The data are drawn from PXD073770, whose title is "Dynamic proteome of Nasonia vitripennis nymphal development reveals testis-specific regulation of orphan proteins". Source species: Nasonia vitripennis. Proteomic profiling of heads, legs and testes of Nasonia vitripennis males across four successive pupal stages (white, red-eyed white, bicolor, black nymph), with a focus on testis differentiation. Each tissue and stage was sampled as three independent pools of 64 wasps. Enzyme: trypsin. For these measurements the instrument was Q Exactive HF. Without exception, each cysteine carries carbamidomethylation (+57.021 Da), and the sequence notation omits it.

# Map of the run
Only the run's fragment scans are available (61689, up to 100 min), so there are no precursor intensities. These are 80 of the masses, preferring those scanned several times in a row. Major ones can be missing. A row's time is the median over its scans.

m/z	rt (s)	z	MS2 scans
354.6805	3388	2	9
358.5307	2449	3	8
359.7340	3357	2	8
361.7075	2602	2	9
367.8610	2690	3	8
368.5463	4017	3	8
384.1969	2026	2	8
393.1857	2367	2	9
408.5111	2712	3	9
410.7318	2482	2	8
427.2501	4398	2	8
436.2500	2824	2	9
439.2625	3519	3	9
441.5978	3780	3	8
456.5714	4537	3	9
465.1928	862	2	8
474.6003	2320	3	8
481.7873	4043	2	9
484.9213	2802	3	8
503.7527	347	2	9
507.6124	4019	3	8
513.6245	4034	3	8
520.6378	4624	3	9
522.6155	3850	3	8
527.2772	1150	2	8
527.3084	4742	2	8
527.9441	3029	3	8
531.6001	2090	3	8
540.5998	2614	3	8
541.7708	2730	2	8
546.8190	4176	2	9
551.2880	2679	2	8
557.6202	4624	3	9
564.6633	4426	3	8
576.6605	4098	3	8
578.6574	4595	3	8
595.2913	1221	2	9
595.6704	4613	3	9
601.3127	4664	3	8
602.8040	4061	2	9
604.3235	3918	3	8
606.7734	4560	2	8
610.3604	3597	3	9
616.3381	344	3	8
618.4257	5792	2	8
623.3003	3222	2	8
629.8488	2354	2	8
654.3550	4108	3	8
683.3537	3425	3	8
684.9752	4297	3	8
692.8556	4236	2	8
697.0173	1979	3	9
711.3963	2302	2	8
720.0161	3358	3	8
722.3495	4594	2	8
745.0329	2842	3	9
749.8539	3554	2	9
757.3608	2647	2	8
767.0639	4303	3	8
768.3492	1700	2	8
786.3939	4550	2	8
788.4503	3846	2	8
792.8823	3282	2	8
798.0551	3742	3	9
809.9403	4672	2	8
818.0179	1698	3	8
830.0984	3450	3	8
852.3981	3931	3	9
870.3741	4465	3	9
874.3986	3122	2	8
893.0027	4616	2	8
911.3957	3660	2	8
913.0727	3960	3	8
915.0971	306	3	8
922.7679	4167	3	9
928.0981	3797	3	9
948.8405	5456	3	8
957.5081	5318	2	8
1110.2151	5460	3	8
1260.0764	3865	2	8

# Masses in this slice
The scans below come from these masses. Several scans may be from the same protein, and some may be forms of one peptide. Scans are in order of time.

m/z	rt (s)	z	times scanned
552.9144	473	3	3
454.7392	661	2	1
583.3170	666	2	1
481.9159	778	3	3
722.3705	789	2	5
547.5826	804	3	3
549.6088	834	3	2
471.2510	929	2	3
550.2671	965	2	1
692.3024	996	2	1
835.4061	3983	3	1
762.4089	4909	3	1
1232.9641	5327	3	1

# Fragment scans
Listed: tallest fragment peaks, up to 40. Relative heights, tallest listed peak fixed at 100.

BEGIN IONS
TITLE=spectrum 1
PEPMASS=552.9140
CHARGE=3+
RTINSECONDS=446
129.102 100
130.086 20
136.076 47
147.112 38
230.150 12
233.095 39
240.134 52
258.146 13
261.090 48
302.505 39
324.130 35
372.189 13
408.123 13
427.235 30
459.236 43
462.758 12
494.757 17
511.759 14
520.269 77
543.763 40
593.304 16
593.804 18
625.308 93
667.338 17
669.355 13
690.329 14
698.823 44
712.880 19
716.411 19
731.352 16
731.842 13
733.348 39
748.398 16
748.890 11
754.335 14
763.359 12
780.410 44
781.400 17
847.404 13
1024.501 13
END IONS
Possible sequences:
  MEM(ox)PQKDEM(ox)TKEK (confidence 90%)
Source protein: Uncharacterized protein (A0A7M7IMA8)
Annotation: 129.102 [y1-H2O]; 130.086 [y1-NH3]; 147.112 [y1]; 233.095 [a2]; 258.146 [y2-H2O]; 261.090 [b2]; 372.189 [internal QKD]; 408.123 [b3]; 593.304 [y10-CH4SO(2+)]; 593.804 [y10-CH4SO(2+) isotope]; 625.308 [y10(2+)]; 698.823 [y11(2+)]; 754.335 [y12-H2O(2+)]; 1024.501 [y8]

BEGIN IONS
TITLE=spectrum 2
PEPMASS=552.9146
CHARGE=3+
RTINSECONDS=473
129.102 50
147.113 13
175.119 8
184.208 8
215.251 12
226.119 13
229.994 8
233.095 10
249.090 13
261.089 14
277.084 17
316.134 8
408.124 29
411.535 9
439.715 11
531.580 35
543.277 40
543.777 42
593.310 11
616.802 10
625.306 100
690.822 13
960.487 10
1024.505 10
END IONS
Same precursor as scan 1 and at about the same time. A modification may sit on another residue here, which would move the fragments between the two sites. Recurring here: scan 1's b3, y1, y8 and y10(2+).
Possible sequences:
  M(ox)EMPQKDEM(ox)TKEK (confidence 85%)
Source protein: Uncharacterized protein (A0A7M7IMA8)
Annotation: 129.102 [y1-H2O]; 147.113 [y1]; 226.119 [internal PQ]; 233.095 [internal EM-CO]; 249.090 [a2]; 261.089 [internal EM]; 277.084 [b2]; 408.124 [b3]; 531.580 [prec-CH4SO(3+)]; 593.310 [y10-CH4SO(2+)]; 625.306 [y10(2+)]; 690.822 [y11(2+)]; 1024.505 [y8]

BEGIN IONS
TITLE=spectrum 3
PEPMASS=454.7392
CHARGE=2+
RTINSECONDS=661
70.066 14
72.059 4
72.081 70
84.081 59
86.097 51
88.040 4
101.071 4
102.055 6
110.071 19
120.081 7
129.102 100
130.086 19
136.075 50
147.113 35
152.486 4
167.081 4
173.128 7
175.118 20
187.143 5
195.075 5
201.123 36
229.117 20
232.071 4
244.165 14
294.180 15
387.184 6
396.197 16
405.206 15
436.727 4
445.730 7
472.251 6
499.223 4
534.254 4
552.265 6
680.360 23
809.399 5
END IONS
Possible sequences:
  VEKEEFK (confidence 99%)
Source protein: NEDD8-activating enzyme E1 regulatory subunit (100123828, A0A7M7IU89)
Annotation: 72.081 [immonium V]; 84.081 [immonium K-NH3]; 102.055 [immonium E]; 120.081 [immonium F]; 129.102 [y1-H2O]; 130.086 [y1-NH3]; 147.113 [y1]; 201.123 [a2]; 229.117 [b2]; 294.180 [y2]; 387.184 [internal EKE]; 396.197 [y6-H2O(2+)]; 405.206 [y6(2+)]; 445.730 [prec-H2O(2+)]; 534.254 [y4-H2O]; 552.265 [y4]; 680.360 [y5]; 809.399 [y6]

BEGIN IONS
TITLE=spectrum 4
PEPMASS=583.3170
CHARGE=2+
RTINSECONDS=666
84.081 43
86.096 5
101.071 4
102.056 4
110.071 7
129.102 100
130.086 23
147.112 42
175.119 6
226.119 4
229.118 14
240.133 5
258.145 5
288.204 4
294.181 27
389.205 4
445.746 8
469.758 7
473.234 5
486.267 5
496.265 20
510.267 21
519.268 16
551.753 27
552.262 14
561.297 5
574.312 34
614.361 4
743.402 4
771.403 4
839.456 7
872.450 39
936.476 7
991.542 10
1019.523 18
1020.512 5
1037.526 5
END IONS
Compared with scan 3, this peptide measures about 257.16 Da heavier. Recurring here: scan 3's y1, y2 and y4. Moved by the same mass: scan 3's b2 to 486.267 (b4 here).
Possible sequences:
  TRVEKEEFK (confidence 80%)
Source protein: NEDD8-activating enzyme E1 regulatory subunit (100123828, A0A7M7IU89), if the peptide is right
Annotation: 84.081 [immonium K-NH3]; 102.056 [immonium E]; 129.102 [y1-H2O]; 130.086 [y1-NH3]; 147.112 [y1]; 229.118 [internal VE]; 240.133 [internal EK-H2O]; 258.145 [internal EK]; 294.181 [y2]; 486.267 [b4]; 510.267 [b8(2+)]; 552.262 [y4]; 574.312 [prec-H2O(2+)]; 614.361 [b5]; 743.402 [b6]; 872.450 [b7]; 1019.523 [b8]

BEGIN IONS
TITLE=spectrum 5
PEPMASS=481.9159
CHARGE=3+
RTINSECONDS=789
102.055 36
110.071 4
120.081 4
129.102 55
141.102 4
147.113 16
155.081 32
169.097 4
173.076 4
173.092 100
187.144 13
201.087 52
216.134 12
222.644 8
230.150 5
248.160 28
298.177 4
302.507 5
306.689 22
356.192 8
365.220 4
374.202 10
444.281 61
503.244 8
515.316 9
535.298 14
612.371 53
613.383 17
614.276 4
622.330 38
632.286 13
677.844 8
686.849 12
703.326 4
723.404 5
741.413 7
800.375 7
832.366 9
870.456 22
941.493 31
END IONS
Possible sequences:
  AESSKAEEPAPVTK (confidence 99%)
Source protein: Uncharacterized protein (A0A7M7IMA8)
Annotation: 102.055 [immonium E]; 129.102 [y1-H2O]; 141.102 [internal PA-CO]; 147.113 [y1]; 169.097 [internal PA]; 173.092 [a2]; 201.087 [b2]; 216.134 [internal SK]; 222.644 [y4(2+)]; 230.150 [y2-H2O]; 248.160 [y2]; 298.177 [y6-NH3(2+)]; 306.689 [y6(2+)]; 365.220 [internal PAPV]; 374.202 [internal SSKA]; 444.281 [y4]; 503.244 [b5]; 515.316 [y5]; 535.298 [y10(2+)]; 612.371 [y6]; 622.330 [y12(2+)]; 677.844 [y13-H2O(2+)]; 686.849 [y13(2+)]; 703.326 [b7]; 723.404 [y7-H2O]; 741.413 [y7]; 832.366 [b8]; 870.456 [y8]; 941.493 [y9]

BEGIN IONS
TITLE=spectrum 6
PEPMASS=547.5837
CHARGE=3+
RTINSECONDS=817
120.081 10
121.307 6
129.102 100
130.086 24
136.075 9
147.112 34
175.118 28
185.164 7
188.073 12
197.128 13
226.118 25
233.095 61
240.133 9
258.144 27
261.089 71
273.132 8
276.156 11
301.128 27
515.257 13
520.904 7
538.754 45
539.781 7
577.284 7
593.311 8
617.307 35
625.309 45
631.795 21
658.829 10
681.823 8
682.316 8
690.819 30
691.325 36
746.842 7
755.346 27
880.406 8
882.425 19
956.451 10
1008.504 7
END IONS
Relative to scan 1, this peptide measures about 15.99 Da lighter. Shared peaks include scan 1's b2 and y1. Moved by the same mass, divided by the ion's charge: that scan's y8 to 1008.504, y10(2+) to 617.307, y11(2+) to 690.819.
Possible sequences:
  MEM(ox)PQKDEMTKEK (confidence 95%)
Source protein: Uncharacterized protein (A0A7M7IMA8)
Annotation: 129.102 [y1-H2O]; 130.086 [y1-NH3]; 147.112 [y1]; 226.118 [internal PQ]; 233.095 [a2]; 258.144 [y2-H2O]; 261.089 [b2]; 276.156 [y2]; 617.307 [y10(2+)]; 658.829 [y11-CH4SO(2+)]; 681.823 [y11-H2O(2+)]; 682.316 [y11-NH3(2+)]; 690.819 [y11(2+)]; 691.325 [y11(2+) isotope]; 746.842 [y12-NH3(2+)]; 755.346 [y12(2+)]; 880.406 [y7]; 1008.504 [y8]

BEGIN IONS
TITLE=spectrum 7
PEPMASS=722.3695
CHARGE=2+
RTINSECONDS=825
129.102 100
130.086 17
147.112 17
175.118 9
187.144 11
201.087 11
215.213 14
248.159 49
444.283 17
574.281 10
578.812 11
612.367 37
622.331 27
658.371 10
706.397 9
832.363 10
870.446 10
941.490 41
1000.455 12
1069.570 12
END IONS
Same neutral mass as scan 5, in a different charge state. Recurring here: that scan's b8, y1, y2, y4, y6, y8, y9 and y12(2+).
Possible sequences:
  AESSKAEEPAPVTK (confidence 99%)
Source protein: Uncharacterized protein (A0A7M7IMA8)
Annotation: 129.102 [y1-H2O]; 130.086 [y1-NH3]; 147.112 [y1]; 201.087 [b2]; 248.159 [y2]; 444.283 [y4]; 574.281 [b6]; 578.812 [y11(2+)]; 612.367 [y6]; 622.331 [y12(2+)]; 832.363 [b8]; 870.446 [y8]; 941.490 [y9]; 1000.455 [b10]; 1069.570 [y10]

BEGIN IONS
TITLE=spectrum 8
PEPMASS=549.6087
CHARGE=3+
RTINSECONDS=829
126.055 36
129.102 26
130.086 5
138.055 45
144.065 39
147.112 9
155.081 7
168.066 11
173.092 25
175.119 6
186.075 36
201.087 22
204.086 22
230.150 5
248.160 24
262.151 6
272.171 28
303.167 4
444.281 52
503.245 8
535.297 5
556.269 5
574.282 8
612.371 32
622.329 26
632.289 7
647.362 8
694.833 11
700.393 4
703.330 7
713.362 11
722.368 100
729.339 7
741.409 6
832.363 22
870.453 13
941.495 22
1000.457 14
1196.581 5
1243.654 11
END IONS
Possible sequences:
  AESSKAEEPAPVTK and O-linked sugar of composition HexNAc1 (+203.079 Da), position not fixed by the fragments (confidence 90%)
Source protein: Uncharacterized protein (A0A7M7IMA8)
Annotation: 129.102 [y1-H2O]; 130.086 [y1-NH3]; 138.055 [oxonium HexNAc fragment]; 144.065 [oxonium HexNAc fragment]; 147.112 [y1]; 168.066 [oxonium HexNAc-2H2O]; 173.092 [a2]; 186.075 [oxonium HexNAc-H2O]; 201.087 [b2]; 204.086 [oxonium HexNAc]; 230.150 [y2-H2O]; 248.160 [y2]; 303.167 [internal SSK]; 444.281 [y4]; 503.245 [b5]; 535.297 [y10(2+)]; 556.269 [b6-H2O]; 574.282 [b6]; 612.371 [y6]; 622.329 [y12(2+)]; 703.330 [b7]; 722.368 [Y0(2+)]; 741.409 [y7]; 832.363 [b8]; 870.453 [y8]; 941.495 [y9]; 1000.457 [b10]; 1196.581 [b12]; 1243.654 [y12]

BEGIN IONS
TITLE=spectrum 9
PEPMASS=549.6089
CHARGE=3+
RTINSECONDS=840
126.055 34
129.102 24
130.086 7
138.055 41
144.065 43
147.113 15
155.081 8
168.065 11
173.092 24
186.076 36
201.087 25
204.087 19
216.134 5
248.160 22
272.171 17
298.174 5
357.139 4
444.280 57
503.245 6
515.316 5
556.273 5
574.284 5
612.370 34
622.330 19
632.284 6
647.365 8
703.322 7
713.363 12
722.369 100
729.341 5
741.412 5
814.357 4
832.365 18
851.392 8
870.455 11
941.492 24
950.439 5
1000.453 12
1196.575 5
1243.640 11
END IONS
Possible sequences:
  AESSKAEEPAPVTK and O-linked sugar of composition HexNAc1 (+203.079 Da), position not fixed by the fragments (confidence 90%)
Source protein: Uncharacterized protein (A0A7M7IMA8)
Annotation: 129.102 [y1-H2O]; 130.086 [y1-NH3]; 138.055 [oxonium HexNAc fragment]; 144.065 [oxonium HexNAc fragment]; 147.113 [y1]; 168.065 [oxonium HexNAc-2H2O]; 173.092 [a2]; 186.076 [oxonium HexNAc-H2O]; 201.087 [b2]; 204.087 [oxonium HexNAc]; 216.134 [internal SK]; 248.160 [y2]; 298.174 [y6-NH3(2+)]; 357.139 [b4-H2O]; 444.280 [y4]; 503.245 [b5]; 515.316 [y5]; 556.273 [b6-H2O]; 574.284 [b6]; 612.370 [y6]; 622.330 [y12(2+)]; 703.322 [b7]; 722.369 [Y0(2+)]; 741.412 [y7]; 814.357 [b8-H2O]; 832.365 [b8]; 870.455 [y8]; 941.492 [y9]; 1000.453 [b10]; 1196.575 [b12]; 1243.640 [y12]

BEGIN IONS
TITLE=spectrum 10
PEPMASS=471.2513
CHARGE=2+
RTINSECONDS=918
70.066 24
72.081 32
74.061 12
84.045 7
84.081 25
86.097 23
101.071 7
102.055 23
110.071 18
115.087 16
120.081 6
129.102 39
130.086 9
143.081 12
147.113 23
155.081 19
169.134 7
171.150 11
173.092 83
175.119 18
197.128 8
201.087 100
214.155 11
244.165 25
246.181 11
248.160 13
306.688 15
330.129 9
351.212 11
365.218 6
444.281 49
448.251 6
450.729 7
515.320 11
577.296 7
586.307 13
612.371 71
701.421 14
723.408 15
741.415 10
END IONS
Compared with scan 7, this peptide measures about 502.24 Da lighter. Recurring here: that scan's b2, y1, y2, y4 and y6. Shifted by that mass: that scan's b8 to 330.129 (b3 here).
Possible sequences:
  AEEPAPVTK (confidence 99%)
Source protein: Uncharacterized protein (A0A7M7IMA8)
Annotation: 70.066 [immonium P]; 72.081 [immonium V]; 74.061 [immonium T]; 84.045 [immonium E-H2O]; 84.081 [immonium K-NH3]; 102.055 [immonium E]; 129.102 [y1-H2O]; 130.086 [y1-NH3]; 147.113 [y1]; 169.134 [internal PV-CO]; 173.092 [a2]; 197.128 [internal PV]; 201.087 [b2]; 248.160 [y2]; 306.688 [y6(2+)]; 330.129 [b3]; 365.218 [internal PAPV]; 444.281 [y4]; 515.320 [y5]; 612.371 [y6]; 723.408 [y7-H2O]; 741.415 [y7]

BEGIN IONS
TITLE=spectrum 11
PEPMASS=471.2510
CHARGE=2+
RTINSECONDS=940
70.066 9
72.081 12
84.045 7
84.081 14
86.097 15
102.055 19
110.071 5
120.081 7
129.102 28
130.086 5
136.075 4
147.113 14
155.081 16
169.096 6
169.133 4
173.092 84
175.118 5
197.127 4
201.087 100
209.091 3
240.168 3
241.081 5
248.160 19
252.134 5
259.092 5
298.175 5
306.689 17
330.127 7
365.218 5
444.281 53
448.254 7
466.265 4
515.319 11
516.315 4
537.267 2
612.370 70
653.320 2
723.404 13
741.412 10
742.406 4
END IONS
Same precursor as scan 10 and at about the same time. Shared peaks include that scan's b3, y1, y2, y4, y5, y6, y6(2+) and y7.
Possible sequences:
  AEEPAPVTK (confidence 99%)
Source protein: Uncharacterized protein (A0A7M7IMA8)
Annotation: 70.066 [immonium P]; 72.081 [immonium V]; 84.045 [immonium E-H2O]; 84.081 [immonium K-NH3]; 102.055 [immonium E]; 129.102 [y1-H2O]; 130.086 [y1-NH3]; 147.113 [y1]; 169.096 [internal PA]; 169.133 [internal PV-CO]; 173.092 [a2]; 197.127 [internal PV]; 201.087 [b2]; 241.081 [internal EE-H2O]; 248.160 [y2]; 259.092 [internal EE]; 298.175 [y6-NH3(2+)]; 306.689 [y6(2+)]; 330.127 [b3]; 365.218 [internal PAPV]; 444.281 [y4]; 466.265 [internal PAPVT]; 515.319 [y5]; 612.370 [y6]; 723.404 [y7-H2O]; 741.412 [y7]

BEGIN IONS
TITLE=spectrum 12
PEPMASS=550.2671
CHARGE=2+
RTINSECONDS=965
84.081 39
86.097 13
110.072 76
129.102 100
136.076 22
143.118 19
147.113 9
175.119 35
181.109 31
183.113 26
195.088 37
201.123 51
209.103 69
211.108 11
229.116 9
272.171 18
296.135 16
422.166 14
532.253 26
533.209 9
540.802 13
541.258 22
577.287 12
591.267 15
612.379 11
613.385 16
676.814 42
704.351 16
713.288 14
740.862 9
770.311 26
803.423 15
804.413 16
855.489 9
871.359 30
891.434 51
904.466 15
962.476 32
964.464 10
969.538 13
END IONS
Possible sequences:
  HASELCVQR (confidence 99%)
Source protein: NEDD8-activating enzyme E1 regulatory subunit (100123828, A0A7M7IU89)
Annotation: 86.097 [immonium L/I]; 110.072 [immonium H]; 175.119 [y1]; 181.109 [a2]; 209.103 [b2]; 296.135 [b3]; 541.258 [prec-H2O(2+)]; 891.434 [y7]; 962.476 [y8]

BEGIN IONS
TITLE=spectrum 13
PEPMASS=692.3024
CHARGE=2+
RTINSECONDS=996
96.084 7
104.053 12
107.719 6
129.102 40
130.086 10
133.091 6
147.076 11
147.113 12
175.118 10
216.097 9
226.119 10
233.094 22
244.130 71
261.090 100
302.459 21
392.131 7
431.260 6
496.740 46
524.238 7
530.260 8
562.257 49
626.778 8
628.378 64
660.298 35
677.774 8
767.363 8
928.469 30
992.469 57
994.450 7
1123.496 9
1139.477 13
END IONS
Relative to scan 6, this peptide measures about 257.14 Da lighter. The peaks in common include scan 6's b2 and y1. Shifted by that mass, divided by the ion's charge: scan 6's y11(2+) to 562.257 (y9(2+) here), y12(2+) to 626.778 (y10(2+) here).
Possible sequences:
  MEMPQKDEM(ox)TK (confidence 99%)
Source protein: Uncharacterized protein (A0A7M7IMA8)
Annotation: 104.053 [immonium M]; 129.102 [y1-H2O]; 130.086 [y1-NH3]; 147.113 [y1]; 226.119 [internal PQ]; 233.094 [a2]; 244.130 [internal KD]; 261.090 [b2]; 392.131 [b3]; 496.740 [y8(2+)]; 524.238 [y4]; 530.260 [y9-CH4SO(2+)]; 562.257 [y9(2+)]; 626.778 [y10(2+)]; 660.298 [prec-CH4SO(2+)]; 767.363 [y6]; 928.469 [y8-CH4SO]; 992.469 [y8]

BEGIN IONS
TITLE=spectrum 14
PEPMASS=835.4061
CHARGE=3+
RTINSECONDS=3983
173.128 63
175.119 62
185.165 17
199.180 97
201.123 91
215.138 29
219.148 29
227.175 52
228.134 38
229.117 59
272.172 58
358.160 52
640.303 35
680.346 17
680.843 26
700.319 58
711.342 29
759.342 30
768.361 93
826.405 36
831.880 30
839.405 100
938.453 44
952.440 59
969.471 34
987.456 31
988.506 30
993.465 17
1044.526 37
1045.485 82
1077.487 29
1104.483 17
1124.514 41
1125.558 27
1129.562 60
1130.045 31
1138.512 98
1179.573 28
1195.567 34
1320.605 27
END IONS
Possible sequences:
  LLGEWGCGPLVKDDYVHEVCR selected as M+2 (confidence 90%)
Source protein: NEDD8-activating enzyme E1 regulatory subunit (100123828, A0A7M7IU89)
Annotation: 175.119 [y1]; 199.180 [a2]; 227.175 [b2]; 700.319 [y5]; 759.342 [y19(3+)]; 952.440 [y16(2+)]; 1045.485 [y17(2+)]; 1077.487 [y8]; 1138.512 [y19(2+)]; 1320.605 [y10]

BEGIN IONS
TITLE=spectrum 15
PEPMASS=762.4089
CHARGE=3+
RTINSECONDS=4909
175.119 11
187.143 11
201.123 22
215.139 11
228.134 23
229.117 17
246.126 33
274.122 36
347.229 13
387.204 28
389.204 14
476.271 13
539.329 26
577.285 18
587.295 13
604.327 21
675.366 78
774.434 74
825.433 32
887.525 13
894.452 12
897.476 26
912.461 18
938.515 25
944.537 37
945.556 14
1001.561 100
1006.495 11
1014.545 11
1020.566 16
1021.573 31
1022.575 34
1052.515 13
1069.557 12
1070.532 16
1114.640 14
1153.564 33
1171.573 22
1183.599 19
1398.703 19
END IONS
Possible sequences:
  FGGAELHSISATLGGLVAQETVK (confidence 99%)
Source protein: NEDD8-activating enzyme E1 regulatory subunit (100123828, A0A7M7IU89)
Annotation: 187.143 [internal TL-CO]; 201.123 [internal SI]; 215.139 [internal TL]; 228.134 [internal LGG]; 347.229 [y3]; 476.271 [y4]; 577.285 [b12-H2O(2+)]; 587.295 [y5-NH3]; 604.327 [y5]; 675.366 [y6]; 774.434 [y7]; 887.525 [y8]; 894.452 [b9-H2O]; 912.461 [b9]; 944.537 [y9]; 1001.561 [y10]; 1052.515 [b11-H2O]; 1069.557 [y22(2+)]; 1070.532 [b11]; 1114.640 [y11]; 1153.564 [b12-H2O]; 1171.573 [b12]; 1398.703 [b15]

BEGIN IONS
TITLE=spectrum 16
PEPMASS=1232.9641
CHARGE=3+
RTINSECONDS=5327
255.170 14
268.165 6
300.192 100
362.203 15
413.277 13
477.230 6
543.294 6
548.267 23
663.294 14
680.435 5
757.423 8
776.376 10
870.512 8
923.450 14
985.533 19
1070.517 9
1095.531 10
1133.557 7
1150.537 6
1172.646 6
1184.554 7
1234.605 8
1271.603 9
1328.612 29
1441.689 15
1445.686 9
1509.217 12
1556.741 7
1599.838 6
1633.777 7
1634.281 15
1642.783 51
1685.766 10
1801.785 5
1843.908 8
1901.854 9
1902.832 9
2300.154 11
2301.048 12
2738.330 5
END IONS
Possible sequences:
  SLVLPGIGAFTIIDGNKVTDEDIGSNFFLDADSAGK (confidence 99%)
Source protein: NEDD8-activating enzyme E1 regulatory subunit (100123828, A0A7M7IU89)
Annotation: 268.165 [internal LPG]; 300.192 [b3]; 362.203 [y4]; 413.277 [b4]; 477.230 [y5]; 543.294 [internal PGIGAF]; 548.267 [y6]; 663.294 [y7]; 680.435 [b7]; 776.376 [y8]; 923.450 [y9]; 1070.517 [y10]; 1150.537 [y22(2+)]; 1184.554 [y11]; 1271.603 [y12]; 1328.612 [y13]; 1441.689 [y14]; 1509.217 [y29(2+)]; 1556.741 [y15]; 1633.777 [y32-H2O(2+)]; 1634.281 [y32-NH3(2+)]; 1642.783 [y32(2+)]; 1685.766 [y16]; 1901.854 [y18]

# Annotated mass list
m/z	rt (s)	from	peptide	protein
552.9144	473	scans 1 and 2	MEM(ox)PQKDEM(ox)TKEK	Uncharacterized protein (A0A7M7IMA8)
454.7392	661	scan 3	VEKEEFK	NEDD8-activating enzyme E1 regulatory subunit (A0A7M7IU89)
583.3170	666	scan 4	TRVEKEEFK (uncertain)	NEDD8-activating enzyme E1 regulatory subunit (A0A7M7IU89), if the peptide is right
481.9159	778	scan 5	AESSKAEEPAPVTK	Uncharacterized protein (A0A7M7IMA8)
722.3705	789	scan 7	AESSKAEEPAPVTK	Uncharacterized protein (A0A7M7IMA8)
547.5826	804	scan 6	MEM(ox)PQKDEMTKEK	Uncharacterized protein (A0A7M7IMA8)
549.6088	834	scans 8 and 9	AESSKAEEPAPVTK, carrying O-linked sugar of composition HexNAc1 (+203.079 Da) at an undetermined site	Uncharacterized protein (A0A7M7IMA8)
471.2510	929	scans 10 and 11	AEEPAPVTK	Uncharacterized protein (A0A7M7IMA8)
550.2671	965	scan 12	HASELCVQR	NEDD8-activating enzyme E1 regulatory subunit (A0A7M7IU89)
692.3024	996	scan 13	MEMPQKDEM(ox)TK	Uncharacterized protein (A0A7M7IMA8)
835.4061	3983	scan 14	LLGEWGCGPLVKDDYVHEVCR selected as M+2	NEDD8-activating enzyme E1 regulatory subunit (A0A7M7IU89)
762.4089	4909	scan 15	FGGAELHSISATLGGLVAQETVK	NEDD8-activating enzyme E1 regulatory subunit (A0A7M7IU89)
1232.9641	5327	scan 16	SLVLPGIGAFTIIDGNKVTDEDIGSNFFLDADSAGK	NEDD8-activating enzyme E1 regulatory subunit (A0A7M7IU89)

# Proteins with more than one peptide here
- Scans 1, 2, 5, 6, 7, 8, 9, 10, 11 and 13: 4 peptides of Uncharacterized protein (A0A7M7IMA8). These scans cover residues 441-453 and 505-518 of its 524 residues.
- Scans 3, 12, 14, 15 and 16: 5 peptides of NEDD8-activating enzyme E1 regulatory subunit (100123828, A0A7M7IU89). These scans cover residues 53-88, 242-248, 390-398 and 468-511 of its 538 residues. Scan 4 may belong here too.